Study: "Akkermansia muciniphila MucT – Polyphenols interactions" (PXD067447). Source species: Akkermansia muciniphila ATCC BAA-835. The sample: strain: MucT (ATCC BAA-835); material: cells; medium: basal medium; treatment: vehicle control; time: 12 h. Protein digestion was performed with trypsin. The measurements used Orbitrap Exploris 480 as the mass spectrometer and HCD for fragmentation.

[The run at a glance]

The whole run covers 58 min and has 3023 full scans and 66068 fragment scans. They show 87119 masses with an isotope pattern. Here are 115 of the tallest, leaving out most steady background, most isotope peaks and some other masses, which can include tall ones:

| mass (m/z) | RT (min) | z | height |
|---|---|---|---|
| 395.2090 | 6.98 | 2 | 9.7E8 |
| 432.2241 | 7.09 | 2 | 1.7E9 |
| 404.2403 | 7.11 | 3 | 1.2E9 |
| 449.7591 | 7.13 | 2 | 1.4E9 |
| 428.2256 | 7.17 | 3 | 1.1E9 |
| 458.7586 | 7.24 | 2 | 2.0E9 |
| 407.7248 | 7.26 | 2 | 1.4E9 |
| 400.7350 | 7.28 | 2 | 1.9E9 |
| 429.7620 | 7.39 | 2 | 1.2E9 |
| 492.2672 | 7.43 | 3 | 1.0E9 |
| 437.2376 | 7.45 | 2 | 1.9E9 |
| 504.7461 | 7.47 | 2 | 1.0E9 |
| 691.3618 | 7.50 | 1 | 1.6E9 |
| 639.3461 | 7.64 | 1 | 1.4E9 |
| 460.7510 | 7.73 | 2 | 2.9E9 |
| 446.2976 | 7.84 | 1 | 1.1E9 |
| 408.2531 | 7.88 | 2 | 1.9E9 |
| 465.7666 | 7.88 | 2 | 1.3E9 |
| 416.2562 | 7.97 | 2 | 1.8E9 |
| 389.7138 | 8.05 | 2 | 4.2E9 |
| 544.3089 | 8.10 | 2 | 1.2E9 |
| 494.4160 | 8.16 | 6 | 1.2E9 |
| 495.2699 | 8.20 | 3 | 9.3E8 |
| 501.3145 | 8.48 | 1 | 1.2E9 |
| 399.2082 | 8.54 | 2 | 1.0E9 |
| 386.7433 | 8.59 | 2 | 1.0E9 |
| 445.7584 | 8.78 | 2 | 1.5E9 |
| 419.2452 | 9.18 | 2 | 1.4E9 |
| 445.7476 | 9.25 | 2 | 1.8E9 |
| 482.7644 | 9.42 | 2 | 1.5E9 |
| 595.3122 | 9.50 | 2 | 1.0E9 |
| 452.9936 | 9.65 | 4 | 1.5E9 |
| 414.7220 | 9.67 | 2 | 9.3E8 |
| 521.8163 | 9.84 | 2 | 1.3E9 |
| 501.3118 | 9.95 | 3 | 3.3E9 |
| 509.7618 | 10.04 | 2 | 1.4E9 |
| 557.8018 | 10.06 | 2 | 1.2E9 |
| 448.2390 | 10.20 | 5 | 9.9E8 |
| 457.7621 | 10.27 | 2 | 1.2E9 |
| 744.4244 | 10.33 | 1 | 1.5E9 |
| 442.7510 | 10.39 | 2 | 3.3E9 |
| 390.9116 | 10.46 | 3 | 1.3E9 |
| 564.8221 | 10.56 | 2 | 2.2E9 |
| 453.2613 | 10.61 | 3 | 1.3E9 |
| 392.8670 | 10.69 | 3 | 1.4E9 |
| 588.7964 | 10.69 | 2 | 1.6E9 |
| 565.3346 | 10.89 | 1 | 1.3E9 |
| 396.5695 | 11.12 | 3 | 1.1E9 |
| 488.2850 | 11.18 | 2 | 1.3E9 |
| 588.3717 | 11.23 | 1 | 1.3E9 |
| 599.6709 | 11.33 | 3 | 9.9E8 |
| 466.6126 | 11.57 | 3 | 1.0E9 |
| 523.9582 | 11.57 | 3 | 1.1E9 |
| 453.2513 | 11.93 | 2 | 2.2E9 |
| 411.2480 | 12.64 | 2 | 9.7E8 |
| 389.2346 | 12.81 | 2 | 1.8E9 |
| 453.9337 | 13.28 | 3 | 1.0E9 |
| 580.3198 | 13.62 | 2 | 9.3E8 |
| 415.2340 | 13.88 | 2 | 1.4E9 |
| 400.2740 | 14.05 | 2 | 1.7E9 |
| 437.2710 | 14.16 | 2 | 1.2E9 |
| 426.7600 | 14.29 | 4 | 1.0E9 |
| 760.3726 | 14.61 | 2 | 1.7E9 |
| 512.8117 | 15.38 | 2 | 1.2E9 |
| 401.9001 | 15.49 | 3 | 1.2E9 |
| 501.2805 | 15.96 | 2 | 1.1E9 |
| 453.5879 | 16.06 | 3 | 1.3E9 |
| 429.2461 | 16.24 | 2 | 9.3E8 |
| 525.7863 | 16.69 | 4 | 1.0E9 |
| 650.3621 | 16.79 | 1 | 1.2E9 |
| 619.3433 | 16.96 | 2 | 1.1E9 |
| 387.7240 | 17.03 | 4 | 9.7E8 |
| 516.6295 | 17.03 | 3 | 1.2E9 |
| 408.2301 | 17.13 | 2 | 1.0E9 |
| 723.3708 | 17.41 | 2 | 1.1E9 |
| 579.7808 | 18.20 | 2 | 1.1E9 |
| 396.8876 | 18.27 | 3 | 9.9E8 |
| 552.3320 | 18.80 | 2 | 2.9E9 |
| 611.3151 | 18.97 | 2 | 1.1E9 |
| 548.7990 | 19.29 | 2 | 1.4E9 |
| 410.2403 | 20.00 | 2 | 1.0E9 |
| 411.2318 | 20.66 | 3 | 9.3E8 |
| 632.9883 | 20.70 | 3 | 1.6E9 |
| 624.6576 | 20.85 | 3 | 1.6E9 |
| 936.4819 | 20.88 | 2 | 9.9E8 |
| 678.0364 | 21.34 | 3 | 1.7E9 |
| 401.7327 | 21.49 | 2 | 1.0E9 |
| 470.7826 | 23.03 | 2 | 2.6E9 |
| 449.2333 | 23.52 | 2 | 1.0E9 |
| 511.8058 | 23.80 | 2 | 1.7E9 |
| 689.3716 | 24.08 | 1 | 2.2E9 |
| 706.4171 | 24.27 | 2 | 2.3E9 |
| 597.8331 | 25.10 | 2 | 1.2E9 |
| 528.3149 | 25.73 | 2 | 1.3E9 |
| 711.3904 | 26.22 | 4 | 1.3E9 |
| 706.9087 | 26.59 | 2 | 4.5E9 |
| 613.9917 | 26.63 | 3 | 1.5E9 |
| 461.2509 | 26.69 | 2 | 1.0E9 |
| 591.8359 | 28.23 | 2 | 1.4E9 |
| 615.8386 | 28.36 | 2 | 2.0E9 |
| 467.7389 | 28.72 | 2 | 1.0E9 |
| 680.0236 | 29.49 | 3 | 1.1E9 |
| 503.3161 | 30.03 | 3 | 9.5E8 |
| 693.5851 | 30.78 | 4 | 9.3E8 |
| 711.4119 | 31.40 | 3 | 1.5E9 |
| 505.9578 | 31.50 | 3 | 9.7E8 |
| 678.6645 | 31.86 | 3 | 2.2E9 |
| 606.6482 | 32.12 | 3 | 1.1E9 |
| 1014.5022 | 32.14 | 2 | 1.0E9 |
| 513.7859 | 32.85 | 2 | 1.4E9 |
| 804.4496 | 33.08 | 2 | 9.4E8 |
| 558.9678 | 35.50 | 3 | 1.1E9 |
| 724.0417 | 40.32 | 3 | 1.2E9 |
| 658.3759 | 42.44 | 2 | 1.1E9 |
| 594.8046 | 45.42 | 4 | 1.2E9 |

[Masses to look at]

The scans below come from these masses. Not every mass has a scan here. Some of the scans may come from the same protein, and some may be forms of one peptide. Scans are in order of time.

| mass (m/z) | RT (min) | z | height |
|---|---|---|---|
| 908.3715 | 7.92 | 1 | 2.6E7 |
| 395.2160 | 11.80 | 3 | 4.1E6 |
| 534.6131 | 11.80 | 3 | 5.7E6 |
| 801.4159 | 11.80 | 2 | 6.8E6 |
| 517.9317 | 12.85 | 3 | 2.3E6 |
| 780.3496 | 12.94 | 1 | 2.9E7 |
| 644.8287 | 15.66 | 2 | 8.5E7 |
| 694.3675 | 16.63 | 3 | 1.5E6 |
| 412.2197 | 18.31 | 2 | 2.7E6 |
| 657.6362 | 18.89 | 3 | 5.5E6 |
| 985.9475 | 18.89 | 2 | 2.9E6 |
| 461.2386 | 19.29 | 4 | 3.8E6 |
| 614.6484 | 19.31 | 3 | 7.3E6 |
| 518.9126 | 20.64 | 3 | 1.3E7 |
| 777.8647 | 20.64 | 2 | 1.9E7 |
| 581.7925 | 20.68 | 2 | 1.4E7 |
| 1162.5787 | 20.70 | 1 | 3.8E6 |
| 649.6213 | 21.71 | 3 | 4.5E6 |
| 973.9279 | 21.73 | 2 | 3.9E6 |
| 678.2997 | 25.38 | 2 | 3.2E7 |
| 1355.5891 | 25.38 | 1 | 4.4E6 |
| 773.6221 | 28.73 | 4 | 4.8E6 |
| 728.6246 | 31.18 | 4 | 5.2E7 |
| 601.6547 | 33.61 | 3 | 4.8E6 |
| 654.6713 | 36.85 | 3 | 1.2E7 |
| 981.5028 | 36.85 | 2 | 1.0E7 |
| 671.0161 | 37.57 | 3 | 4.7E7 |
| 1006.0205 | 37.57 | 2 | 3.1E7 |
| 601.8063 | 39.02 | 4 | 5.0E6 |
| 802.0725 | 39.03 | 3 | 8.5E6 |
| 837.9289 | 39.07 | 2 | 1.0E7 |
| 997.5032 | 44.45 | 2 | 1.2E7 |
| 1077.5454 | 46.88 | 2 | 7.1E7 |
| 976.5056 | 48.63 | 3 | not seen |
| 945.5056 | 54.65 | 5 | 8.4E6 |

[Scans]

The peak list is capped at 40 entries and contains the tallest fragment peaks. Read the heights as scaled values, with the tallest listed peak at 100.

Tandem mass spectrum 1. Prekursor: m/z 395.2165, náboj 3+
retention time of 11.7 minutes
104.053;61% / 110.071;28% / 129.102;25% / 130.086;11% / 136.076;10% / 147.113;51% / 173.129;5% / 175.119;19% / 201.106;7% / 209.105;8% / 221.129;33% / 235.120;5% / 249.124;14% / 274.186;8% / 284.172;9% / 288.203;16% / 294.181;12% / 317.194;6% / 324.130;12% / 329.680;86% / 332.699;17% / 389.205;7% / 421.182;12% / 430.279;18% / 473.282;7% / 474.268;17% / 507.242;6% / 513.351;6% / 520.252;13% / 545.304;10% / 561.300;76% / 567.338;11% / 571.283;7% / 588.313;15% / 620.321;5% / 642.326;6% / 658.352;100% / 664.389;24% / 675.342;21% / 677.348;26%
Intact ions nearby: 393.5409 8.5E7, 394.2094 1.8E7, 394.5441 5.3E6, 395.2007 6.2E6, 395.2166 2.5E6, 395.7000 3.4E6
Peptide matches:
1. HADPVPHLAAR [0.99]
Protein: Holo-[acyl-carrier-protein] synthase (acpS, B2URE8)
Peak assignments:
104.053;61% "n/a" / 110.071;28% "imm H" / 129.102;25% "n/a" / 130.086;11% "n/a" / 136.076;10% "n/a" / 147.113;51% "n/a" / 173.129;5% "n/a" / 175.119;19% "y1" / 201.106;7% "n/a" / 209.105;8% "b2" / 221.129;33% "n/a" / 235.120;5% "n/a" / 249.124;14% "n/a" / 274.186;8% "n/a" / 284.172;9% "y5 2+" / 288.203;16% "n/a" / 294.181;12% "int(PVP)" / 317.194;6% "y3" / 324.130;12% "b3" / 329.680;86% "n/a" / 332.699;17% "y6 2+" / 389.205;7% "n/a" / 421.182;12% "b4" / 430.279;18% "y4" / 473.282;7% "n/a" / 474.268;17% "n/a" / 507.242;6% "n/a" / 513.351;6% "n/a" / 520.252;13% "b5" / 545.304;10% "n/a" / 561.300;76% "n/a" / 567.338;11% "y5" / 571.283;7% "n/a" / 588.313;15% "n/a" / 620.321;5% "n/a" / 642.326;6% "n/a" / 658.352;100% "n/a" / 664.389;24% "y6" / 675.342;21% "n/a" / 677.348;26% "n/a"

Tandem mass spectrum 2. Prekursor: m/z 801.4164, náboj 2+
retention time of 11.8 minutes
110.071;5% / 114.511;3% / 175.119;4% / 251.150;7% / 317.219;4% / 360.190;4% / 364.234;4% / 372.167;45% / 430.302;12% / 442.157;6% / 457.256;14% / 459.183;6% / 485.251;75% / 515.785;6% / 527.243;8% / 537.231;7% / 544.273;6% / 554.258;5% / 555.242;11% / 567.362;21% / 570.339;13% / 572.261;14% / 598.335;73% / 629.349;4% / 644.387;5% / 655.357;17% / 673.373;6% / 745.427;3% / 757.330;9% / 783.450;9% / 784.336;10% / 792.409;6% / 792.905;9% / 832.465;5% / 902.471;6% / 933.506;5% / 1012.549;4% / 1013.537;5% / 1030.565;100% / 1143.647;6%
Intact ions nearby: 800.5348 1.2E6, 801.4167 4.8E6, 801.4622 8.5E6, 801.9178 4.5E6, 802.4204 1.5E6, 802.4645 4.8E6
Peptide matches:
1. AGTDNLPTSTGVRGQK [0.90]
Protein: Cytochrome-c peroxidase (Amuc_1091, B2UR32)
Peak assignments:
110.071;5% "n/a" / 114.511;3% "n/a" / 175.119;4% "n/a" / 251.150;7% "n/a" / 317.219;4% "n/a" / 360.190;4% "n/a" / 364.234;4% "n/a" / 372.167;45% "n/a" / 430.302;12% "n/a" / 442.157;6% "b5-NH3" / 457.256;14% "n/a" / 459.183;6% "b5" / 485.251;75% "n/a" / 515.785;6% "y10 2+" / 527.243;8% "n/a" / 537.231;7% "n/a" / 544.273;6% "a6" / 554.258;5% "b6-H2O" / 555.242;11% "b6-NH3" / 567.362;21% "n/a" / 570.339;13% "y5-NH3" / 572.261;14% "b6" / 598.335;73% "n/a" / 629.349;4% "y12 2+" / 644.387;5% "y6" / 655.357;17% "n/a" / 673.373;6% "n/a" / 745.427;3% "y7" / 757.330;9% "n/a" / 783.450;9% "n/a" / 784.336;10% "n/a" / 792.409;6% "parent-H2O 2+" / 792.905;9% "parent-NH3 2+" / 832.465;5% "y8" / 902.471;6% "n/a" / 933.506;5% "y9" / 1012.549;4% "y10-H2O" / 1013.537;5% "y10-NH3" / 1030.565;100% "y10" / 1143.647;6% "y11"

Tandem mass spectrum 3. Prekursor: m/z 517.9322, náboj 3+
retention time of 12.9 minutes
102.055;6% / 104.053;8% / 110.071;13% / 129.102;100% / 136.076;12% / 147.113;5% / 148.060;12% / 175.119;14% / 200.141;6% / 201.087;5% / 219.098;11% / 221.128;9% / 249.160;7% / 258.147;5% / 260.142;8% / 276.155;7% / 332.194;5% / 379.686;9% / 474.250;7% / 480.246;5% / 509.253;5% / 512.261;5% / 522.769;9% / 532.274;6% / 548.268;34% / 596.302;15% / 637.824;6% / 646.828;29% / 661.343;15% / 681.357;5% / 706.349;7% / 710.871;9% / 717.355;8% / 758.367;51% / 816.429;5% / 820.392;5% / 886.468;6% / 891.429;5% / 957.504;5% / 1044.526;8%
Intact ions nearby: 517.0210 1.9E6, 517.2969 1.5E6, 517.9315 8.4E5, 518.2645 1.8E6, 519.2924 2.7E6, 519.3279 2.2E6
Peptide matches:
1. YLKGDENAISENAK [0.90]
Protein: Cytochrome-c peroxidase (Amuc_1091, B2UR32)
Peak assignments:
102.055;6% "imm E" / 104.053;8% "n/a" / 110.071;13% "n/a" / 129.102;100% "y1-H2O" / 136.076;12% "imm Y" / 147.113;5% "y1" / 148.060;12% "n/a" / 175.119;14% "n/a" / 200.141;6% "y2-H2O" / 201.087;5% "n/a" / 219.098;11% "n/a" / 221.128;9% "n/a" / 249.160;7% "a2" / 258.147;5% "n/a" / 260.142;8% "n/a" / 276.155;7% "n/a" / 332.194;5% "y3" / 379.686;9% "n/a" / 474.250;7% "n/a" / 480.246;5% "n/a" / 509.253;5% "n/a" / 512.261;5% "parent-NH3 3+" / 522.769;9% "n/a" / 532.274;6% "n/a" / 548.268;34% "y5" / 596.302;15% "n/a" / 637.824;6% "n/a" / 646.828;29% "n/a" / 661.343;15% "y6" / 681.357;5% "n/a" / 706.349;7% "b6" / 710.871;9% "n/a" / 717.355;8% "n/a" / 758.367;51% "n/a" / 816.429;5% "n/a" / 820.392;5% "b7" / 886.468;6% "n/a" / 891.429;5% "b8" / 957.504;5% "n/a" / 1044.526;8% "n/a"

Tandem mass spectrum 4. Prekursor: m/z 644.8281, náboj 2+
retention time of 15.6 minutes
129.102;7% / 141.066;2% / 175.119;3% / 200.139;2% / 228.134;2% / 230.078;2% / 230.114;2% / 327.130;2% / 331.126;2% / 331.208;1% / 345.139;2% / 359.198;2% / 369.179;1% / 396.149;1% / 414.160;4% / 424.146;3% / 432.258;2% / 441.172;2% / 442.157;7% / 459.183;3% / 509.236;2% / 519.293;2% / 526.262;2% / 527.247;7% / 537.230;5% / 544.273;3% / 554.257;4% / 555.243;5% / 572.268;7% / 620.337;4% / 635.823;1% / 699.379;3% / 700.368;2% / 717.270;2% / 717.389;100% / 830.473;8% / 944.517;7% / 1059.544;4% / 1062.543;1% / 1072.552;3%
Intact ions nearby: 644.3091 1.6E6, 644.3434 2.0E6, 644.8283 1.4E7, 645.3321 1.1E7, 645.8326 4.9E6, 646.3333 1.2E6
Relative to scan 2, the neutral mass is about 313.18 Da lighter. Shared peaks include scan 2's b5 and b6. Shifted by that mass: scan 2's y6 to 331.208 (y3 here), y7 to 432.258 (y4 here), y8 to 519.293 (y5 here), y9 to 620.337 (y6 here), y10 to 717.389 (y7 here).
Peptide matches:
1. AGTDNLPTSTGVR [0.99]
Protein: Cytochrome-c peroxidase (Amuc_1091, B2UR32)
Peak assignments:
129.102;7% "n/a" / 141.066;2% "n/a" / 175.119;3% "y1" / 200.139;2% "int(NL-CO)" / 228.134;2% "int(NL)" / 230.078;2% "int(DN)" / 230.114;2% "b3" / 327.130;2% "b4-H2O" / 331.126;2% "int(TDN)" / 331.208;1% "y3" / 345.139;2% "b4" / 359.198;2% "y7 2+" / 369.179;1% "n/a" / 396.149;1% "n/a" / 414.160;4% "n/a" / 424.146;3% "n/a" / 432.258;2% "y4" / 441.172;2% "b5-H2O" / 442.157;7% "b5-NH3" / 459.183;3% "b5" / 509.236;2% "n/a" / 519.293;2% "y5" / 526.262;2% "n/a" / 527.247;7% "n/a" / 537.230;5% "n/a" / 544.273;3% "a6" / 554.257;4% "b6-H2O" / 555.243;5% "b6-NH3" / 572.268;7% "b6" / 620.337;4% "y6" / 635.823;1% "parent-H2O 2+" / 699.379;3% "y7-H2O" / 700.368;2% "y7-NH3" / 717.270;2% "n/a" / 717.389;100% "y7" / 830.473;8% "y8" / 944.517;7% "y9" / 1059.544;4% "y10" / 1062.543;1% "n/a" / 1072.552;3% "n/a"

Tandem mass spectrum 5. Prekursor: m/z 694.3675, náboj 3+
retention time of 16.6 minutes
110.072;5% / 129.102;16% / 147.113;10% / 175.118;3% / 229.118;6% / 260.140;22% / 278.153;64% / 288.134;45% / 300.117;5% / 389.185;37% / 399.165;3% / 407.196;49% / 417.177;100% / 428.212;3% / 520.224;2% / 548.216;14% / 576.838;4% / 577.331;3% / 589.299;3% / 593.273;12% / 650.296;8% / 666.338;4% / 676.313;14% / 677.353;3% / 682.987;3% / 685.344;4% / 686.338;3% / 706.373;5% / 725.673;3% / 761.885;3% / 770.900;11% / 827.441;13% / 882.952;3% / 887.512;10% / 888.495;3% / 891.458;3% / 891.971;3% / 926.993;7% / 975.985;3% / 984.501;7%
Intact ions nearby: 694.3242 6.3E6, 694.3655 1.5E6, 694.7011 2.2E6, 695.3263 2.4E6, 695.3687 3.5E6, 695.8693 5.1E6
Peptide matches:
1. IDAQLESGDHKPIKTWSR [0.75]
Peak assignments:
110.072;5% "imm H" / 129.102;16% "n/a" / 147.113;10% "n/a" / 175.118;3% "y1" / 229.118;6% "b2" / 260.140;22% "n/a" / 278.153;64% "n/a" / 288.134;45% "n/a" / 300.117;5% "n/a" / 389.185;37% "n/a" / 399.165;3% "n/a" / 407.196;49% "n/a" / 417.177;100% "n/a" / 428.212;3% "b4" / 520.224;2% "n/a" / 548.216;14% "n/a" / 576.838;4% "y9 2+" / 577.331;3% "n/a" / 589.299;3% "n/a" / 593.273;12% "n/a" / 650.296;8% "n/a" / 666.338;4% "n/a" / 676.313;14% "n/a" / 677.353;3% "n/a" / 682.987;3% "n/a" / 685.344;4% "n/a" / 686.338;3% "n/a" / 706.373;5% "y12 2+" / 725.673;3% "n/a" / 761.885;3% "y13-H2O 2+" / 770.900;11% "y13 2+" / 827.441;13% "y14 2+" / 882.952;3% "y15-NH3 2+" / 887.512;10% "y7" / 888.495;3% "n/a" / 891.458;3% "y15 2+" / 891.971;3% "n/a" / 926.993;7% "y16 2+" / 975.985;3% "y17-NH3 2+" / 984.501;7% "y17 2+"

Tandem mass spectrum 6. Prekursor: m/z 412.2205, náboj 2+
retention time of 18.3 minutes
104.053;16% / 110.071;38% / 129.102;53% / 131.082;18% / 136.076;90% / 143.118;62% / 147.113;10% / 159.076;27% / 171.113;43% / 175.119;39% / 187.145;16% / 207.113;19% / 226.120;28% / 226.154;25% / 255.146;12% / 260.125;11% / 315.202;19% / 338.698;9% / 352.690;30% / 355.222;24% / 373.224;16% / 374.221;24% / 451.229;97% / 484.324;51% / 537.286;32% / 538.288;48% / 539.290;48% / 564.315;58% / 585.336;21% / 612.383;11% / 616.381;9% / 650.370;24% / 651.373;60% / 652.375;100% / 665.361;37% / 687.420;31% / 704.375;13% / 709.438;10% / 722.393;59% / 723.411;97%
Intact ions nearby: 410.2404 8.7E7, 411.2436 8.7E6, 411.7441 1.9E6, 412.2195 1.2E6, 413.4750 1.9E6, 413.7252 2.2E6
Peptide matches:
1. TGTIFER [0.99]
Protein: ISXO2-like transposase domain-containing protein (Amuc_1665, B2UM39)
Peak assignments:
104.053;16% "n/a" / 110.071;38% "n/a" / 129.102;53% "n/a" / 131.082;18% "a2" / 136.076;90% "n/a" / 143.118;62% "n/a" / 147.113;10% "n/a" / 159.076;27% "b2" / 171.113;43% "n/a" / 175.119;39% "y1" / 187.145;16% "n/a" / 207.113;19% "n/a" / 226.120;28% "n/a" / 226.154;25% "n/a" / 255.146;12% "n/a" / 260.125;11% "b3" / 315.202;19% "n/a" / 338.698;9% "n/a" / 352.690;30% "y6-H2O 2+" / 355.222;24% "n/a" / 373.224;16% "n/a" / 374.221;24% "n/a" / 451.229;97% "y3" / 484.324;51% "n/a" / 537.286;32% "n/a" / 538.288;48% "n/a" / 539.290;48% "n/a" / 564.315;58% "y4" / 585.336;21% "n/a" / 612.383;11% "n/a" / 616.381;9% "n/a" / 650.370;24% "n/a" / 651.373;60% "n/a" / 652.375;100% "n/a" / 665.361;37% "y5" / 687.420;31% "n/a" / 704.375;13% "y6-H2O" / 709.438;10% "n/a" / 722.393;59% "n/a" / 723.411;97% "n/a"

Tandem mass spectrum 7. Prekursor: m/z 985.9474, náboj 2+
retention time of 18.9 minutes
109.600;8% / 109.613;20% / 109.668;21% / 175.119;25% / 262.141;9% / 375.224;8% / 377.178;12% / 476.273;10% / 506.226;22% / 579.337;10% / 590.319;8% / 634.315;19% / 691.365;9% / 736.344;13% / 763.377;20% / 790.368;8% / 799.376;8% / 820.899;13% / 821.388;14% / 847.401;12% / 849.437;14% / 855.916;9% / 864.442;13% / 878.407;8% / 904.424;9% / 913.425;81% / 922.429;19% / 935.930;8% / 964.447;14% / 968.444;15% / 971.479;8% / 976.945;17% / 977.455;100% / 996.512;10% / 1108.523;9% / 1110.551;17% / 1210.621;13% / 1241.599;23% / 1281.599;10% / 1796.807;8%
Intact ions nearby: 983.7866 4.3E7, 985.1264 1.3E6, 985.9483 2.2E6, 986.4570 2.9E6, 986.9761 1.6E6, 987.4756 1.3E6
Peptide matches:
1. TNDDNGLMNFSKKESDR [0.99]
Protein: Cytochrome-c peroxidase (Amuc_1091, B2UR32)
Peak assignments:
109.600;8% "n/a" / 109.613;20% "n/a" / 109.668;21% "n/a" / 175.119;25% "y1" / 262.141;9% "n/a" / 375.224;8% "n/a" / 377.178;12% "y3" / 476.273;10% "n/a" / 506.226;22% "y4" / 579.337;10% "n/a" / 590.319;8% "n/a" / 634.315;19% "y5" / 691.365;9% "n/a" / 736.344;13% "n/a" / 763.377;20% "y13 2+" / 790.368;8% "n/a" / 799.376;8% "n/a" / 820.899;13% "y14 2+" / 821.388;14% "n/a" / 847.401;12% "n/a" / 849.437;14% "y7" / 855.916;9% "n/a" / 864.442;13% "n/a" / 878.407;8% "y15 2+" / 904.424;9% "n/a" / 913.425;81% "n/a" / 922.429;19% "n/a" / 935.930;8% "n/a" / 964.447;14% "n/a" / 968.444;15% "n/a" / 971.479;8% "n/a" / 976.945;17% "parent-H2O 2+" / 977.455;100% "n/a" / 996.512;10% "y8" / 1108.523;9% "n/a" / 1110.551;17% "y9" / 1210.621;13% "n/a" / 1241.599;23% "y10" / 1281.599;10% "n/a" / 1796.807;8% "b16"

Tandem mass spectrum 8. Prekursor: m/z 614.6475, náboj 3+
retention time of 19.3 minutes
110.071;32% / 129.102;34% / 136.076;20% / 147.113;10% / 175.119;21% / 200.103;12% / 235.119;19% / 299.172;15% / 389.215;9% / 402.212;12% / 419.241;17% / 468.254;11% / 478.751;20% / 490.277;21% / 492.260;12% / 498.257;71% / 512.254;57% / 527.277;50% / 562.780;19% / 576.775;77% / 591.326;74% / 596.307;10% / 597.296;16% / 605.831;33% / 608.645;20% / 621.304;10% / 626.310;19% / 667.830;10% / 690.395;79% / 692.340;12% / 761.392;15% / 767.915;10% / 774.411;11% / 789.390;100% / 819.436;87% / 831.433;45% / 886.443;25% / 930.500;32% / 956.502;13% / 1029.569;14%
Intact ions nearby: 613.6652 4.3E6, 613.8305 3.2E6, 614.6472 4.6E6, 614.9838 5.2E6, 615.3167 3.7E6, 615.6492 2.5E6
Peptide matches:
1. SGYVRPEPHEVTAPFR [0.99]
Protein: Beta-lactamase domain protein (Amuc_0878, B2UQH6)
Peak assignments:
110.071;32% "imm H" / 129.102;34% "n/a" / 136.076;20% "imm Y" / 147.113;10% "n/a" / 175.119;21% "y1" / 200.103;12% "n/a" / 235.119;19% "int(PH)" / 299.172;15% "n/a" / 389.215;9% "n/a" / 402.212;12% "y3-NH3" / 419.241;17% "y3" / 468.254;11% "n/a" / 478.751;20% "y8 2+" / 490.277;21% "y4" / 492.260;12% "n/a" / 498.257;71% "n/a" / 512.254;57% "b9 2+" / 527.277;50% "y9 2+" / 562.780;19% "n/a" / 576.775;77% "b10 2+" / 591.326;74% "y5" / 596.307;10% "n/a" / 597.296;16% "n/a" / 605.831;33% "n/a" / 608.645;20% "parent-H2O 3+" / 621.304;10% "n/a" / 626.310;19% "b11 2+" / 667.830;10% "b12-H2O 2+" / 690.395;79% "y6" / 692.340;12% "n/a" / 761.392;15% "a7" / 767.915;10% "y13 2+" / 774.411;11% "n/a" / 789.390;100% "b7" / 819.436;87% "y7" / 831.433;45% "n/a" / 886.443;25% "b8" / 930.500;32% "n/a" / 956.502;13% "y8" / 1029.569;14% "n/a"

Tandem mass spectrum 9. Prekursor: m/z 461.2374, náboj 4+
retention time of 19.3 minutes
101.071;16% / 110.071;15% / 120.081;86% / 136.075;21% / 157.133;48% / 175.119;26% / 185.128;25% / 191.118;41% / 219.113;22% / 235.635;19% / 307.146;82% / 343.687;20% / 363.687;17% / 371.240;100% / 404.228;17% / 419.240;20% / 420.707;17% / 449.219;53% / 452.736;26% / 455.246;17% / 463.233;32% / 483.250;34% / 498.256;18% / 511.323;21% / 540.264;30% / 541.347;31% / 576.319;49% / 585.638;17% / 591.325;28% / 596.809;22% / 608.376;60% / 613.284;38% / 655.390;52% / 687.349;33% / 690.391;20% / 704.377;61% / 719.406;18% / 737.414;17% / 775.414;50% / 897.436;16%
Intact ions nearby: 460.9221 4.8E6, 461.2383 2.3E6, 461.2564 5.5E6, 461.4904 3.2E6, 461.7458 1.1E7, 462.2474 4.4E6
Same neutral mass as scan 8, at another charge and at about the same time. The peaks in common include scan 8's y1, y3, y5 and y6.
Peptide matches:
1. SGYVRPEPHEVTAPFR [0.90]
Protein: Beta-lactamase domain protein (Amuc_0878, B2UQH6)
Peak assignments:
101.071;16% "n/a" / 110.071;15% "imm H" / 120.081;86% "imm F" / 136.075;21% "imm Y" / 157.133;48% "n/a" / 175.119;26% "y1" / 185.128;25% "n/a" / 191.118;41% "n/a" / 219.113;22% "n/a" / 235.635;19% "n/a" / 307.146;82% "n/a" / 343.687;20% "n/a" / 363.687;17% "n/a" / 371.240;100% "n/a" / 404.228;17% "n/a" / 419.240;20% "y3" / 420.707;17% "n/a" / 449.219;53% "n/a" / 452.736;26% "n/a" / 455.246;17% "n/a" / 463.233;32% "n/a" / 483.250;34% "n/a" / 498.256;18% "n/a" / 511.323;21% "n/a" / 540.264;30% "n/a" / 541.347;31% "n/a" / 576.319;49% "n/a" / 585.638;17% "y15 3+" / 591.325;28% "y5" / 596.809;22% "n/a" / 608.376;60% "n/a" / 613.284;38% "n/a" / 655.390;52% "n/a" / 687.349;33% "n/a" / 690.391;20% "y6" / 704.377;61% "n/a" / 719.406;18% "n/a" / 737.414;17% "n/a" / 775.414;50% "n/a" / 897.436;16% "n/a"
Probable second peptide in the scan: GRFHDLNGIPVR (3+), giving y3 371.240, b4 498.256, y5 541.347, b5 613.284, y6 655.390, b8 897.436

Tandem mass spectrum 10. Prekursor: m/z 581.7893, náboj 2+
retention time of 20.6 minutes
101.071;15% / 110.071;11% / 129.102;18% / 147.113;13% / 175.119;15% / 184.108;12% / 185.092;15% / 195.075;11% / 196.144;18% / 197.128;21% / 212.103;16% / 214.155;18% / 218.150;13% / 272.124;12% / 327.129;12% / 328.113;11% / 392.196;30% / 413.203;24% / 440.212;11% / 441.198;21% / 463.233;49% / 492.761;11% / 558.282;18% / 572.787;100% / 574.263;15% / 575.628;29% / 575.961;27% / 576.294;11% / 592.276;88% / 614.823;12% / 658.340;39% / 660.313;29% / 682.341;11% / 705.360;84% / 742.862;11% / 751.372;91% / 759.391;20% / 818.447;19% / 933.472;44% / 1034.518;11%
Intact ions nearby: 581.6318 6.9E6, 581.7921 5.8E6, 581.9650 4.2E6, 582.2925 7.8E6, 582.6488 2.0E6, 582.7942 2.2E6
Peptide matches:
1. QTDLLEAC(pam)AK [0.90]
Protein: 3-deoxy-8-phosphooctulonate synthase (Amuc_0676, B2UPX8)
Peak assignments:
101.071;15% "a1" / 110.071;11% "n/a" / 129.102;18% "y1-H2O" / 147.113;13% "y1" / 175.119;15% "n/a" / 184.108;12% "n/a" / 185.092;15% "n/a" / 195.075;11% "n/a" / 196.144;18% "n/a" / 197.128;21% "n/a" / 212.103;16% "b2-H2O" / 214.155;18% "n/a" / 218.150;13% "y2" / 272.124;12% "n/a" / 327.129;12% "b3-H2O" / 328.113;11% "b3-NH3" / 392.196;30% "y3" / 413.203;24% "n/a" / 440.212;11% "b4-H2O" / 441.198;21% "b4-NH3" / 463.233;49% "y4" / 492.761;11% "n/a" / 558.282;18% "n/a" / 572.787;100% "parent-H2O 2+" / 574.263;15% "y5-H2O" / 575.628;29% "n/a" / 575.961;27% "n/a" / 576.294;11% "n/a" / 592.276;88% "y5" / 614.823;12% "n/a" / 658.340;39% "n/a" / 660.313;29% "n/a" / 682.341;11% "b6-H2O" / 705.360;84% "y6" / 742.862;11% "n/a" / 751.372;91% "n/a" / 759.391;20% "n/a" / 818.447;19% "y7" / 933.472;44% "y8" / 1034.518;11% "y9"

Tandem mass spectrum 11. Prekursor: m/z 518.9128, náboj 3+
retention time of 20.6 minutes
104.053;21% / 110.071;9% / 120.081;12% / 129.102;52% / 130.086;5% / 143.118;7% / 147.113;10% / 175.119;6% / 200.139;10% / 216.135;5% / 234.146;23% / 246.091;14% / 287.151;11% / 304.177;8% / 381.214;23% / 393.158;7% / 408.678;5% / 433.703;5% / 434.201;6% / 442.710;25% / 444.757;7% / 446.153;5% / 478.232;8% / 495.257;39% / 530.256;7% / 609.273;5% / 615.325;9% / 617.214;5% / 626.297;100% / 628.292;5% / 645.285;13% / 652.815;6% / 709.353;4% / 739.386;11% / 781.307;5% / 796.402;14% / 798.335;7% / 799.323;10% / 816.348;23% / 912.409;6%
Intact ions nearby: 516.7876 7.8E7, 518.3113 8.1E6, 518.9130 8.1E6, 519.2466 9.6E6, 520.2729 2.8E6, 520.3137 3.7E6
Peptide matches:
1. AKTNDDNGLMNFSK [0.99]
Protein: Cytochrome-c peroxidase (Amuc_1091, B2UR32)
Peak assignments:
104.053;21% "imm M" / 110.071;9% "n/a" / 120.081;12% "imm F" / 129.102;52% "y1-H2O" / 130.086;5% "y1-NH3" / 143.118;7% "n/a" / 147.113;10% "y1" / 175.119;6% "n/a" / 200.139;10% "b2" / 216.135;5% "y2-H2O" / 234.146;23% "y2" / 246.091;14% "int(MN)" / 287.151;11% "n/a" / 304.177;8% "n/a" / 381.214;23% "y3" / 393.158;7% "int(MNF)" / 408.678;5% "b8 2+" / 433.703;5% "n/a" / 434.201;6% "n/a" / 442.710;25% "n/a" / 444.757;7% "n/a" / 446.153;5% "int(TNDD)" / 478.232;8% "y4-NH3" / 495.257;39% "y4" / 530.256;7% "b5" / 609.273;5% "y5-NH3" / 615.325;9% "n/a" / 617.214;5% "n/a" / 626.297;100% "y5" / 628.292;5% "n/a" / 645.285;13% "b6" / 652.815;6% "n/a" / 709.353;4% "n/a" / 739.386;11% "y6" / 781.307;5% "n/a" / 796.402;14% "y7" / 798.335;7% "b8-H2O" / 799.323;10% "b8-NH3" / 816.348;23% "b8" / 912.409;6% "b9-NH3"

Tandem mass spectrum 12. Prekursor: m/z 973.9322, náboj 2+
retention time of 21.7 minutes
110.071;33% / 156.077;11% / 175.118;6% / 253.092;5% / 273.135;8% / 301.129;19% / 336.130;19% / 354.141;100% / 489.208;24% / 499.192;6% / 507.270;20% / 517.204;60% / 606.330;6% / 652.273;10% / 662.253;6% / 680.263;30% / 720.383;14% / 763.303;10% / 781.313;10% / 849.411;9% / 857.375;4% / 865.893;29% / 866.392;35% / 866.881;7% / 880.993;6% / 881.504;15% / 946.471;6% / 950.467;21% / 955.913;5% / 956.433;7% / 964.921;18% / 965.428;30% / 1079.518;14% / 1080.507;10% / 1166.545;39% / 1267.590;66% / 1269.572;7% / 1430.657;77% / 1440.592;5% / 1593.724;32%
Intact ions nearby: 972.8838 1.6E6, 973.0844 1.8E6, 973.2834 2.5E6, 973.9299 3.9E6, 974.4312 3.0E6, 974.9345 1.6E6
Peptide matches:
1. TDHYYTSETENVGQFR [0.99]
Protein: OsmC family protein (Amuc_1538, B2ULH2)
Peak assignments:
110.071;33% "imm H" / 156.077;11% "n/a" / 175.118;6% "y1" / 253.092;5% "int(DH)" / 273.135;8% "int(HY-CO)" / 301.129;19% "int(HY)" / 336.130;19% "b3-H2O" / 354.141;100% "b3" / 489.208;24% "a4" / 499.192;6% "b8 2+" / 507.270;20% "y4" / 517.204;60% "b4" / 606.330;6% "y5" / 652.273;10% "a5" / 662.253;6% "b5-H2O" / 680.263;30% "b5" / 720.383;14% "y6" / 763.303;10% "b6-H2O" / 781.313;10% "b6" / 849.411;9% "y7" / 857.375;4% "y14-NH3 2+" / 865.893;29% "y14 2+" / 866.392;35% "y14 2+ iso1" / 866.881;7% "n/a" / 880.993;6% "n/a" / 881.504;15% "n/a" / 946.471;6% "n/a" / 950.467;21% "y8" / 955.913;5% "n/a" / 956.433;7% "n/a" / 964.921;18% "parent-H2O 2+" / 965.428;30% "parent-NH3 2+" / 1079.518;14% "y9" / 1080.507;10% "n/a" / 1166.545;39% "y10" / 1267.590;66% "y11" / 1269.572;7% "n/a" / 1430.657;77% "y12" / 1440.592;5% "b12" / 1593.724;32% "y13"

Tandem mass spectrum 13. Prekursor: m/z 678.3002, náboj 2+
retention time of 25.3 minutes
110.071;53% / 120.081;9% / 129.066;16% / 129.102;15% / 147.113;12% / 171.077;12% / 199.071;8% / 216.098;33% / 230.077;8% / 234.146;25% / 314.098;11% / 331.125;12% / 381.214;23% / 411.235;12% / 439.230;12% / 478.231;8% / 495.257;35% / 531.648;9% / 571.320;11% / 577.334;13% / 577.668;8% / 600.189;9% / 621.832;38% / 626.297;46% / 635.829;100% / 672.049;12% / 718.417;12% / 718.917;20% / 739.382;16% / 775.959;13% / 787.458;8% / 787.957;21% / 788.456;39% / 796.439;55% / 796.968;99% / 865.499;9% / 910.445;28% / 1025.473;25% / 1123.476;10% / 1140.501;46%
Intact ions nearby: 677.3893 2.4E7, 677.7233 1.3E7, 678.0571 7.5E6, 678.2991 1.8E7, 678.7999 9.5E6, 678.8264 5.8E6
Against scan 11, the neutral mass is about 199.13 Da lighter. Shared peaks include scan 11's y1, y2, y3, y4, y5 and y6. Shifted by that mass: that scan's b5 to 331.125 (b3 here).
Peptide matches:
1. TNDDNGLMNFSK [0.99]
Protein: Cytochrome-c peroxidase (Amuc_1091, B2UR32)
Peak assignments:
110.071;53% "n/a" / 120.081;9% "imm F" / 129.066;16% "n/a" / 129.102;15% "y1-H2O" / 147.113;12% "y1" / 171.077;12% "n/a" / 199.071;8% "b2-NH3" / 216.098;33% "b2" / 230.077;8% "n/a" / 234.146;25% "y2" / 314.098;11% "b3-NH3" / 331.125;12% "b3" / 381.214;23% "y3" / 411.235;12% "n/a" / 439.230;12% "n/a" / 478.231;8% "y4-NH3" / 495.257;35% "y4" / 531.648;9% "n/a" / 571.320;11% "n/a" / 577.334;13% "n/a" / 577.668;8% "n/a" / 600.189;9% "b6-NH3" / 621.832;38% "n/a" / 626.297;46% "y5" / 635.829;100% "n/a" / 672.049;12% "n/a" / 718.417;12% "n/a" / 718.917;20% "n/a" / 739.382;16% "y6" / 775.959;13% "n/a" / 787.458;8% "n/a" / 787.957;21% "n/a" / 788.456;39% "n/a" / 796.439;55% "n/a" / 796.968;99% "n/a" / 865.499;9% "n/a" / 910.445;28% "y8" / 1025.473;25% "y9" / 1123.476;10% "y10-NH3" / 1140.501;46% "y10"

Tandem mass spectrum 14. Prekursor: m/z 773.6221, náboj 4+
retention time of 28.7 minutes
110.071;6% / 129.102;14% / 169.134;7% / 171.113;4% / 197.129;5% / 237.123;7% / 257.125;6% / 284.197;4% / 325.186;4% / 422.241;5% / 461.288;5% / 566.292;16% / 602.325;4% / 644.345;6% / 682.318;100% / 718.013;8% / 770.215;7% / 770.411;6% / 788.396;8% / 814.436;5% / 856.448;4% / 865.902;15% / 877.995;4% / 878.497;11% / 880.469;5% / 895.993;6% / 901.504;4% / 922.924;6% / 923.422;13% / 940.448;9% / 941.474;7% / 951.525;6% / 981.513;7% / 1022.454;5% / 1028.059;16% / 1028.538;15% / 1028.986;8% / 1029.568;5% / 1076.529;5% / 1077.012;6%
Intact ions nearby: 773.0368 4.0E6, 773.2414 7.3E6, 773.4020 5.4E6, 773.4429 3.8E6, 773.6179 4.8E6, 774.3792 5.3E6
Peptide matches:
1. AANLQEQAGGPPLNPVEMGYEHPDDWKK [0.60]
Protein: Cytochrome-c peroxidase (Amuc_1091, B2UR32), if the peptide is right
Peak assignments:
110.071;6% "imm H" / 129.102;14% "y1-H2O" / 169.134;7% "n/a" / 171.113;4% "n/a" / 197.129;5% "n/a" / 237.123;7% "n/a" / 257.125;6% "b3" / 284.197;4% "n/a" / 325.186;4% "int(PLN)" / 422.241;5% "int(PPLN)" / 461.288;5% "y3" / 566.292;16% "n/a" / 602.325;4% "n/a" / 644.345;6% "n/a" / 682.318;100% "n/a" / 718.013;8% "y18 3+" / 770.215;7% "n/a" / 770.411;6% "n/a" / 788.396;8% "y6" / 814.436;5% "n/a" / 856.448;4% "n/a" / 865.902;15% "y14 2+" / 877.995;4% "n/a" / 878.497;11% "n/a" / 880.469;5% "n/a" / 895.993;6% "n/a" / 901.504;4% "n/a" / 922.924;6% "y15 2+" / 923.422;13% "b10-NH3" / 940.448;9% "b10" / 941.474;7% "n/a" / 951.525;6% "n/a" / 981.513;7% "n/a" / 1022.454;5% "n/a" / 1028.059;16% "n/a" / 1028.538;15% "n/a" / 1028.986;8% "n/a" / 1029.568;5% "n/a" / 1076.529;5% "y18 2+" / 1077.012;6% "n/a"

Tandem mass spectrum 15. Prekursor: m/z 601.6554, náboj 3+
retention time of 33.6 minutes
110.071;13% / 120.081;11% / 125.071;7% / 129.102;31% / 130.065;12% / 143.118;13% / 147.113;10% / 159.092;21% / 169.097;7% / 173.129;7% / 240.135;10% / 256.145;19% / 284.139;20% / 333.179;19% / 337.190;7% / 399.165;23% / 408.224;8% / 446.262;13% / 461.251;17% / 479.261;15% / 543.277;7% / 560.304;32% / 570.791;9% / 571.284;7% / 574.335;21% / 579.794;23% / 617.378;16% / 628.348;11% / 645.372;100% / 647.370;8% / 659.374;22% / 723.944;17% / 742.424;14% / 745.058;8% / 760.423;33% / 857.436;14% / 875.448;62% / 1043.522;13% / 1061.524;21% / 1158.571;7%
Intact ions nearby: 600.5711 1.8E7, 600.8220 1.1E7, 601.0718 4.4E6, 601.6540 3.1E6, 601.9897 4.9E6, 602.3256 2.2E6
Peptide matches:
1. KGQFLAPWDTVNIGEK [0.99]
Protein: 3-deoxy-8-phosphooctulonate synthase (Amuc_0676, B2UPX8)
Peak assignments:
110.071;13% "n/a" / 120.081;11% "imm F" / 125.071;7% "n/a" / 129.102;31% "y1-H2O" / 130.065;12% "n/a" / 143.118;13% "n/a" / 147.113;10% "y1" / 159.092;21% "imm W" / 169.097;7% "b2-NH3" / 173.129;7% "n/a" / 240.135;10% "n/a" / 256.145;19% "int(PW-CO)" / 284.139;20% "int(PW)" / 333.179;19% "y3" / 337.190;7% "n/a" / 399.165;23% "int(PWD)" / 408.224;8% "n/a" / 446.262;13% "y4" / 461.251;17% "b4" / 479.261;15% "n/a" / 543.277;7% "y5-NH3" / 560.304;32% "y5" / 570.791;9% "y10-H2O 2+" / 571.284;7% "y10-NH3 2+" / 574.335;21% "b5" / 579.794;23% "y10 2+" / 617.378;16% "a6" / 628.348;11% "b6-NH3" / 645.372;100% "b6" / 647.370;8% "n/a" / 659.374;22% "y6" / 723.944;17% "n/a" / 742.424;14% "b7" / 745.058;8% "n/a" / 760.423;33% "y7" / 857.436;14% "y8-H2O" / 875.448;62% "y8" / 1043.522;13% "n/a" / 1061.524;21% "y9" / 1158.571;7% "y10"

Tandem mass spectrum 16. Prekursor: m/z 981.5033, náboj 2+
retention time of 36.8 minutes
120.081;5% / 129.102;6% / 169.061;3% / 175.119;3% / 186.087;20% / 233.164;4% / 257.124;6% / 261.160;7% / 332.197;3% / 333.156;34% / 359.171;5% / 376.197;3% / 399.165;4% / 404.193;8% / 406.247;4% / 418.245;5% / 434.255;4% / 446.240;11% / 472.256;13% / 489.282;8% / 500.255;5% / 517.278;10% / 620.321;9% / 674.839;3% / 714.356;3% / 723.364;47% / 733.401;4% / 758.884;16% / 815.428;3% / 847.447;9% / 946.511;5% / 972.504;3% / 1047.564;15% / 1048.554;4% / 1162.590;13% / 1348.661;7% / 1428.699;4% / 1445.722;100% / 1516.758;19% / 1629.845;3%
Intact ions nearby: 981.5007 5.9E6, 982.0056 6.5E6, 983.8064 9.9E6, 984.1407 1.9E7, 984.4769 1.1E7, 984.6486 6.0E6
Peptide matches:
1. GQFLAPWDTVNIGEKMR [0.99]
Protein: 3-deoxy-8-phosphooctulonate synthase (Amuc_0676, B2UPX8)
Peak assignments:
120.081;5% "imm F" / 129.102;6% "n/a" / 169.061;3% "b2-NH3" / 175.119;3% "y1" / 186.087;20% "b2" / 233.164;4% "int(FL-CO)" / 257.124;6% "n/a" / 261.160;7% "int(FL)" / 332.197;3% "int(FLA)" / 333.156;34% "b3" / 359.171;5% "n/a" / 376.197;3% "n/a" / 399.165;4% "int(PWD)" / 404.193;8% "n/a" / 406.247;4% "n/a" / 418.245;5% "a4" / 434.255;4% "y3" / 446.240;11% "b4" / 472.256;13% "n/a" / 489.282;8% "a5" / 500.255;5% "b5-NH3" / 517.278;10% "b5" / 620.321;9% "y5" / 674.839;3% "y11 2+" / 714.356;3% "y12-H2O 2+" / 723.364;47% "y12 2+" / 733.401;4% "y6" / 758.884;16% "y13 2+" / 815.428;3% "y14 2+" / 847.447;9% "y7" / 946.511;5% "y8" / 972.504;3% "n/a" / 1047.564;15% "y9" / 1048.554;4% "n/a" / 1162.590;13% "y10" / 1348.661;7% "y11" / 1428.699;4% "y12-NH3" / 1445.722;100% "y12" / 1516.758;19% "y13" / 1629.845;3% "y14"

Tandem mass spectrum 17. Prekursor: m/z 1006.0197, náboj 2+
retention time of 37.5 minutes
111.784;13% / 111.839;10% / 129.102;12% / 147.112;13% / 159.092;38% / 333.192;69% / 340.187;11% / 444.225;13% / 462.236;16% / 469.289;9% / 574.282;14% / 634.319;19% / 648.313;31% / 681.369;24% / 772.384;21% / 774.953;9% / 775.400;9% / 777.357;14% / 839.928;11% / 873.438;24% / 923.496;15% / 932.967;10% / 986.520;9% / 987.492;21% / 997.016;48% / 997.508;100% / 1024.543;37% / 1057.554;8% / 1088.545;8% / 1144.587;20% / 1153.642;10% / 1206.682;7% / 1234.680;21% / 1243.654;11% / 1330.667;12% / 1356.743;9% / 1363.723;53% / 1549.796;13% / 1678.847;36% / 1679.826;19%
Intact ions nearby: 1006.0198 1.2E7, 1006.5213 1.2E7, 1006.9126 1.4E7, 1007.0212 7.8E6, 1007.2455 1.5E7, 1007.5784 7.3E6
Peptide matches:
1. QALRPDLETPIEWEWK [0.99]
Protein: OsmC family protein (Amuc_1538, B2ULH2)
Peak assignments:
111.784;13% "n/a" / 111.839;10% "n/a" / 129.102;12% "y1-H2O" / 147.112;13% "y1" / 159.092;38% "imm W" / 333.192;69% "y2" / 340.187;11% "int(PIE)" / 444.225;13% "y3-H2O" / 462.236;16% "y3" / 469.289;9% "b4" / 574.282;14% "n/a" / 634.319;19% "n/a" / 648.313;31% "y4" / 681.369;24% "b6" / 772.384;21% "n/a" / 774.953;9% "n/a" / 775.400;9% "b13 2+" / 777.357;14% "y5" / 839.928;11% "b14 2+" / 873.438;24% "n/a" / 923.496;15% "b8" / 932.967;10% "b15 2+" / 986.520;9% "n/a" / 987.492;21% "y7" / 997.016;48% "parent-H2O 2+" / 997.508;100% "parent-NH3 2+" / 1024.543;37% "b9" / 1057.554;8% "n/a" / 1088.545;8% "y8" / 1144.587;20% "n/a" / 1153.642;10% "n/a" / 1206.682;7% "a11" / 1234.680;21% "b11" / 1243.654;11% "n/a" / 1330.667;12% "y10" / 1356.743;9% "n/a" / 1363.723;53% "b12" / 1549.796;13% "b13" / 1678.847;36% "b14" / 1679.826;19% "n/a"
Probable second peptide in the scan: ISLDVLDKPATPGKLILVSAITPTPSGEGK (3+), giving y6 574.282, y8 772.384, y9 873.438, y10 986.520, y11 1057.554, y12 1144.587, b11 1153.642, y13 1243.654, y14 1356.743

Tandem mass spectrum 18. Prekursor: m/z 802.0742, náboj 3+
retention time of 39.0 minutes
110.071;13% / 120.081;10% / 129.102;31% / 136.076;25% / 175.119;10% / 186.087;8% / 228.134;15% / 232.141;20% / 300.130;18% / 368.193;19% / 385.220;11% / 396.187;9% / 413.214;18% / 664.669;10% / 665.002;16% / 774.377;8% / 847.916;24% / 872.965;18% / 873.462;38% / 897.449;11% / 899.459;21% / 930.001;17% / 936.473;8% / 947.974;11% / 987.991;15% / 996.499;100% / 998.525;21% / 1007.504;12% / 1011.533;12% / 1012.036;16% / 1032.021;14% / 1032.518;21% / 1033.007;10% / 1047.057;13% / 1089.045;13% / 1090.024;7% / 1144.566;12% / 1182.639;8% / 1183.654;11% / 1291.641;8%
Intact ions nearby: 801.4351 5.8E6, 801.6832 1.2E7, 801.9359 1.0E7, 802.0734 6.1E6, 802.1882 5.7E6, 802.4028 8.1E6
Peptide matches:
1. GGINAPTVFNAAFHAKQFWDGR [0.99]
Protein: Cytochrome-c peroxidase (Amuc_1091, B2UR32)
Peak assignments:
110.071;13% "imm H" / 120.081;10% "imm F" / 129.102;31% "n/a" / 136.076;25% "n/a" / 175.119;10% "y1" / 186.087;8% "int(NA)" / 228.134;15% "b3" / 232.141;20% "y2" / 300.130;18% "n/a" / 368.193;19% "n/a" / 385.220;11% "a5" / 396.187;9% "b5-NH3" / 413.214;18% "b5" / 664.669;10% "n/a" / 665.002;16% "n/a" / 774.377;8% "y13 2+" / 847.916;24% "y14 2+" / 872.965;18% "n/a" / 873.462;38% "n/a" / 897.449;11% "y15 2+" / 899.459;21% "n/a" / 930.001;17% "n/a" / 936.473;8% "y7" / 947.974;11% "y16 2+" / 987.991;15% "y17-NH3 2+" / 996.499;100% "y17 2+" / 998.525;21% "n/a" / 1007.504;12% "y8" / 1011.533;12% "n/a" / 1012.036;16% "n/a" / 1032.021;14% "y18 2+" / 1032.518;21% "y18 2+ iso1" / 1033.007;10% "n/a" / 1047.057;13% "n/a" / 1089.045;13% "y19 2+" / 1090.024;7% "n/a" / 1144.566;12% "y9" / 1182.639;8% "n/a" / 1183.654;11% "n/a" / 1291.641;8% "y10"

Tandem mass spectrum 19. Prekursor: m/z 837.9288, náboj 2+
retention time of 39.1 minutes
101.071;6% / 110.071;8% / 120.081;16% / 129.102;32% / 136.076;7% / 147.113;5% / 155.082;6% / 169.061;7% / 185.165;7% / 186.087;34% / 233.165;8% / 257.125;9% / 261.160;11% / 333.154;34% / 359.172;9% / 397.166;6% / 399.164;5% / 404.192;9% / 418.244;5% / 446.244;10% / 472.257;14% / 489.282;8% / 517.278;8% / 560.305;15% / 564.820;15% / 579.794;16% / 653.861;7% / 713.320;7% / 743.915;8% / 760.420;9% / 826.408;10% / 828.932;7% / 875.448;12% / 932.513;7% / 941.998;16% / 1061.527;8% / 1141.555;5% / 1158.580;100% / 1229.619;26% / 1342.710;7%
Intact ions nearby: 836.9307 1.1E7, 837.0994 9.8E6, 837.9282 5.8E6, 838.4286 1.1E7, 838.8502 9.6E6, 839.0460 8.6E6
Against scan 15, this peptide measures about 128.10 Da lighter. The peaks in common include that scan's y1, y5, y7, y8, y9, y10 and y10 2+. Moved by the same mass: that scan's b4 to 333.154 (b3 here), b5 to 446.244 (b4 here), b6 to 517.278 (b5 here).
Peptide matches:
1. GQFLAPWDTVNIGEK [0.99]
Protein: 3-deoxy-8-phosphooctulonate synthase (Amuc_0676, B2UPX8)
Peak assignments:
101.071;6% "imm Q" / 110.071;8% "n/a" / 120.081;16% "imm F" / 129.102;32% "y1-H2O" / 136.076;7% "n/a" / 147.113;5% "y1" / 155.082;6% "n/a" / 169.061;7% "b2-NH3" / 185.165;7% "n/a" / 186.087;34% "b2" / 233.165;8% "int(FL-CO)" / 257.125;9% "n/a" / 261.160;11% "int(FL)" / 333.154;34% "b3" / 359.172;9% "n/a" / 397.166;6% "n/a" / 399.164;5% "int(PWD)" / 404.192;9% "n/a" / 418.244;5% "a4" / 446.244;10% "b4" / 472.257;14% "n/a" / 489.282;8% "a5" / 517.278;8% "b5" / 560.305;15% "y5" / 564.820;15% "n/a" / 579.794;16% "y10 2+" / 653.861;7% "n/a" / 713.320;7% "n/a" / 743.915;8% "n/a" / 760.420;9% "y7" / 826.408;10% "n/a" / 828.932;7% "n/a" / 875.448;12% "y8" / 932.513;7% "n/a" / 941.998;16% "n/a" / 1061.527;8% "y9" / 1141.555;5% "y10-NH3" / 1158.580;100% "y10" / 1229.619;26% "n/a" / 1342.710;7% "y12"

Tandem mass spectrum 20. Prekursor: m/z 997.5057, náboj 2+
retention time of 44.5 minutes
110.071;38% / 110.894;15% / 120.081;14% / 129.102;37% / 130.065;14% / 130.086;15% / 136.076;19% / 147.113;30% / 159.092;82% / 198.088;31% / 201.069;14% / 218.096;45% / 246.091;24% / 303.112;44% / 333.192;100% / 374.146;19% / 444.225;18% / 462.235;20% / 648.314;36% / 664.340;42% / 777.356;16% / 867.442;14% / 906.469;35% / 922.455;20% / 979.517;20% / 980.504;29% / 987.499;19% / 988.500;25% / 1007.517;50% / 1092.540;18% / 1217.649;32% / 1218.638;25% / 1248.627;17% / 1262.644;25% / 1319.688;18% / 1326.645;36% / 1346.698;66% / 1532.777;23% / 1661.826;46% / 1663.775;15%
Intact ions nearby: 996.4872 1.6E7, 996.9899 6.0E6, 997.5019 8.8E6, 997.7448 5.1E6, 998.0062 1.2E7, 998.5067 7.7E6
Compared with scan 17, the neutral mass is about 17.03 Da lighter. The peaks in common include that scan's y1, y2, y3, y4, y5 and y7. Moved by the same mass: that scan's b6 to 664.340, b8 to 906.469, b9 to 1007.517, b11 to 1217.649, b12 to 1346.698.
Peptide matches:
1. (pyro)-QALRPDLETPIEWEWK [0.99]
Protein: OsmC family protein (Amuc_1538, B2ULH2)
Peak assignments:
110.071;38% "n/a" / 110.894;15% "n/a" / 120.081;14% "n/a" / 129.102;37% "y1-H2O" / 130.065;14% "n/a" / 130.086;15% "y1-NH3" / 136.076;19% "n/a" / 147.113;30% "y1" / 159.092;82% "imm W" / 198.088;31% "n/a" / 201.069;14% "n/a" / 218.096;45% "n/a" / 246.091;24% "n/a" / 303.112;44% "n/a" / 333.192;100% "y2" / 374.146;19% "n/a" / 444.225;18% "y3-H2O" / 462.235;20% "y3" / 648.314;36% "y4" / 664.340;42% "b6" / 777.356;16% "y5" / 867.442;14% "n/a" / 906.469;35% "b8" / 922.455;20% "n/a" / 979.517;20% "a9" / 980.504;29% "n/a" / 987.499;19% "y7" / 988.500;25% "parent-H2O 2+" / 1007.517;50% "b9" / 1092.540;18% "n/a" / 1217.649;32% "b11" / 1218.638;25% "n/a" / 1248.627;17% "n/a" / 1262.644;25% "n/a" / 1319.688;18% "n/a" / 1326.645;36% "n/a" / 1346.698;66% "b12" / 1532.777;23% "b13" / 1661.826;46% "b14" / 1663.775;15% "n/a"

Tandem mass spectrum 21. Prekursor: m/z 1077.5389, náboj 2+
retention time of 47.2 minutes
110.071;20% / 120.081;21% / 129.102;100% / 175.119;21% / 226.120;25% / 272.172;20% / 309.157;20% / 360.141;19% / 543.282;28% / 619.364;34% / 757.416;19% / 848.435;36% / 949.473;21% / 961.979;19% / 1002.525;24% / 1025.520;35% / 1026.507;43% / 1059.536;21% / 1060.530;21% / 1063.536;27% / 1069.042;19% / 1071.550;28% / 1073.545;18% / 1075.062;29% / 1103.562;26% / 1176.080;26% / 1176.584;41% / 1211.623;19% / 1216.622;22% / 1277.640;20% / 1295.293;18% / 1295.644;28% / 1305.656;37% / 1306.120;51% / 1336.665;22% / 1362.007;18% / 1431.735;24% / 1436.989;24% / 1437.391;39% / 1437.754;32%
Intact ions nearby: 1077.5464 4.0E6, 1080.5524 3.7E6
Peptide matches: unknown

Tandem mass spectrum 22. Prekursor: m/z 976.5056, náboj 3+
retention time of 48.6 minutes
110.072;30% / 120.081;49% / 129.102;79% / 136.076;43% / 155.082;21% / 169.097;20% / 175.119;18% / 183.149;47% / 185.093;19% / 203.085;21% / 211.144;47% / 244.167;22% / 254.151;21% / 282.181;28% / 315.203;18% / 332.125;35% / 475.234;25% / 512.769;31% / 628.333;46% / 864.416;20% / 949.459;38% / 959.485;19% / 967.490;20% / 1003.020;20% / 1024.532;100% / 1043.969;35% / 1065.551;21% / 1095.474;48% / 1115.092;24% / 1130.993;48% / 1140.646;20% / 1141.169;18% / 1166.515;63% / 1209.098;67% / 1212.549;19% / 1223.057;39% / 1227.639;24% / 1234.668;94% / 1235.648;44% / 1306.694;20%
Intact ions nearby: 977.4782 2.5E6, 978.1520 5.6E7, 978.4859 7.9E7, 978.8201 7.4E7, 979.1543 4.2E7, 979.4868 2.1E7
Peptide matches:
1. IFGDMVGEEYALSPLAPIPDALPTDPAK [0.60]
Protein: Cytochrome-c peroxidase (Amuc_1091, B2UR32), if the peptide is right
Peak assignments:
110.072;30% "n/a" / 120.081;49% "imm F" / 129.102;79% "y1-H2O" / 136.076;43% "imm Y" / 155.082;21% "n/a" / 169.097;20% "n/a" / 175.119;18% "n/a" / 183.149;47% "n/a" / 185.093;19% "n/a" / 203.085;21% "n/a" / 211.144;47% "n/a" / 244.167;22% "n/a" / 254.151;21% "n/a" / 282.181;28% "int(PLA)" / 315.203;18% "y3" / 332.125;35% "n/a" / 475.234;25% "n/a" / 512.769;31% "y10 2+" / 628.333;46% "y6" / 864.416;20% "n/a" / 949.459;38% "n/a" / 959.485;19% "n/a" / 967.490;20% "n/a" / 1003.020;20% "n/a" / 1024.532;100% "y10" / 1043.969;35% "n/a" / 1065.551;21% "n/a" / 1095.474;48% "n/a" / 1115.092;24% "n/a" / 1130.993;48% "n/a" / 1140.646;20% "n/a" / 1141.169;18% "n/a" / 1166.515;63% "n/a" / 1209.098;67% "n/a" / 1212.549;19% "n/a" / 1223.057;39% "n/a" / 1227.639;24% "n/a" / 1234.668;94% "y12" / 1235.648;44% "n/a" / 1306.694;20% "n/a"

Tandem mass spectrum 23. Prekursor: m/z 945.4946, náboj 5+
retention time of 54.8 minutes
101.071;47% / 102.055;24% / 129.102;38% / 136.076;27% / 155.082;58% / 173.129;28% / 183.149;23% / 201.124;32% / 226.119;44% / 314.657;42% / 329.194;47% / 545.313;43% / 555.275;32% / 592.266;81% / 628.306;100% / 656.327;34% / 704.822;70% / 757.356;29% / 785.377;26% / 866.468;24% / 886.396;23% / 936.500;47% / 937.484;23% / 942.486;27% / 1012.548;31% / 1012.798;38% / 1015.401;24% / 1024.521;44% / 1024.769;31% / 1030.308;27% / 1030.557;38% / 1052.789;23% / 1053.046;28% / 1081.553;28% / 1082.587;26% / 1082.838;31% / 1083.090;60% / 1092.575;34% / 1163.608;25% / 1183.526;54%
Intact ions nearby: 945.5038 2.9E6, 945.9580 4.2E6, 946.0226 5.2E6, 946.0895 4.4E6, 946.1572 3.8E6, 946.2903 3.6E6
Peptide matches: no peptide assigned

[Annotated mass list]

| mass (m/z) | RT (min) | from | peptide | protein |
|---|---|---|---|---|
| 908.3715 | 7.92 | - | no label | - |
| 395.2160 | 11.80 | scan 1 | HADPVPHLAAR | acpS |
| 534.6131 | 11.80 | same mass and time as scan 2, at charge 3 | AGTDNLPTSTGVRGQK | Cytochrome-c peroxidase (B2UR32) |
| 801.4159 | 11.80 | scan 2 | AGTDNLPTSTGVRGQK | Cytochrome-c peroxidase (B2UR32) |
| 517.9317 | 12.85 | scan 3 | YLKGDENAISENAK | Cytochrome-c peroxidase (B2UR32) |
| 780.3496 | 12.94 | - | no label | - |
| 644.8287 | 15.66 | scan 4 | AGTDNLPTSTGVR | Cytochrome-c peroxidase (B2UR32) |
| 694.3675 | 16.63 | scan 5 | IDAQLESGDHKPIKTWSR (uncertain) | - |
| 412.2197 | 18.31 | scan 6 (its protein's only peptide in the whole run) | TGTIFER | ISXO2-like transposase domain-containing protein (B2UM39) (rests on one peptide) |
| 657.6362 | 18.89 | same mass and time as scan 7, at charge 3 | TNDDNGLMNFSKKESDR | Cytochrome-c peroxidase (B2UR32) |
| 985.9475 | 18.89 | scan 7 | TNDDNGLMNFSKKESDR | Cytochrome-c peroxidase (B2UR32) |
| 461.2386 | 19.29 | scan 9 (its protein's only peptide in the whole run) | SGYVRPEPHEVTAPFR | Beta-lactamase domain protein (B2UQH6) (rests on one peptide) |
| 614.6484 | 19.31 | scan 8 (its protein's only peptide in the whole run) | SGYVRPEPHEVTAPFR | Beta-lactamase domain protein (B2UQH6) (rests on one peptide) |
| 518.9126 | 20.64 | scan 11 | AKTNDDNGLMNFSK | Cytochrome-c peroxidase (B2UR32) |
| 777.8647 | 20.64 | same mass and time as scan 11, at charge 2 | AKTNDDNGLMNFSK | Cytochrome-c peroxidase (B2UR32) |
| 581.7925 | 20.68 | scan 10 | QTDLLEAC(pam)AK | 3-deoxy-8-phosphooctulonate synthase (B2UPX8) |
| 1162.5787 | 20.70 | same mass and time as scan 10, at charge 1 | QTDLLEAC(pam)AK | 3-deoxy-8-phosphooctulonate synthase (B2UPX8) |
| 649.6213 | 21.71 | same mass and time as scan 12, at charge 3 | TDHYYTSETENVGQFR | OsmC family protein (B2ULH2) |
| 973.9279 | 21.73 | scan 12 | TDHYYTSETENVGQFR | OsmC family protein (B2ULH2) |
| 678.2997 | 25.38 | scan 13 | TNDDNGLMNFSK | Cytochrome-c peroxidase (B2UR32) |
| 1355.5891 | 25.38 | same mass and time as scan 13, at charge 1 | TNDDNGLMNFSK | Cytochrome-c peroxidase (B2UR32) |
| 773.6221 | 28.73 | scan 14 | AANLQEQAGGPPLNPVEMGYEHPDDWKK (uncertain) | Cytochrome-c peroxidase (B2UR32), if the peptide is right |
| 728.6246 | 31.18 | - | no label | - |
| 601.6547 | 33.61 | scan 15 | KGQFLAPWDTVNIGEK | 3-deoxy-8-phosphooctulonate synthase (B2UPX8) |
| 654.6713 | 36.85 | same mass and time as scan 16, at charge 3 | GQFLAPWDTVNIGEKMR | 3-deoxy-8-phosphooctulonate synthase (B2UPX8) |
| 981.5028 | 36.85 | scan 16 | GQFLAPWDTVNIGEKMR | 3-deoxy-8-phosphooctulonate synthase (B2UPX8) |
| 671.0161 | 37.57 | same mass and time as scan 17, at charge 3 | QALRPDLETPIEWEWK | OsmC family protein (B2ULH2) |
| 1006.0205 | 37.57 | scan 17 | QALRPDLETPIEWEWK | OsmC family protein (B2ULH2) |
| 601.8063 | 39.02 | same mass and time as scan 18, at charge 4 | GGINAPTVFNAAFHAKQFWDGR | Cytochrome-c peroxidase (B2UR32) |
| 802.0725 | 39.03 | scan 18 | GGINAPTVFNAAFHAKQFWDGR | Cytochrome-c peroxidase (B2UR32) |
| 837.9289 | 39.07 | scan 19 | GQFLAPWDTVNIGEK | 3-deoxy-8-phosphooctulonate synthase (B2UPX8) |
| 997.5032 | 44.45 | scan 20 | (pyro)-QALRPDLETPIEWEWK | OsmC family protein (B2ULH2) |
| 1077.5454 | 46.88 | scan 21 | no label | - |
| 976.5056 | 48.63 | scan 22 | IFGDMVGEEYALSPLAPIPDALPTDPAK (uncertain) | Cytochrome-c peroxidase (B2UR32), if the peptide is right |
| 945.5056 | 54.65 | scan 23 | no label | - |

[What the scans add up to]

- Scans 2, 3, 4, 7, 11, 13 and 18: 7 peptides of Cytochrome-c peroxidase (Amuc_1091, B2UR32). These scans cover residues 200-237, 314-327 and 366-384 of its 459 residues. Scans 14 and 22 may belong here too.
- Scans 10, 15, 16 and 19: 4 peptides of 3-deoxy-8-phosphooctulonate synthase (Amuc_0676, B2UPX8). These scans cover residues 117-126 and 135-152 of its 271 residues.
- Scans 12, 17 and 20: 2 peptides of OsmC family protein (Amuc_1538, B2ULH2). These scans cover residues 2-17 and 121-136 of its 136 residues.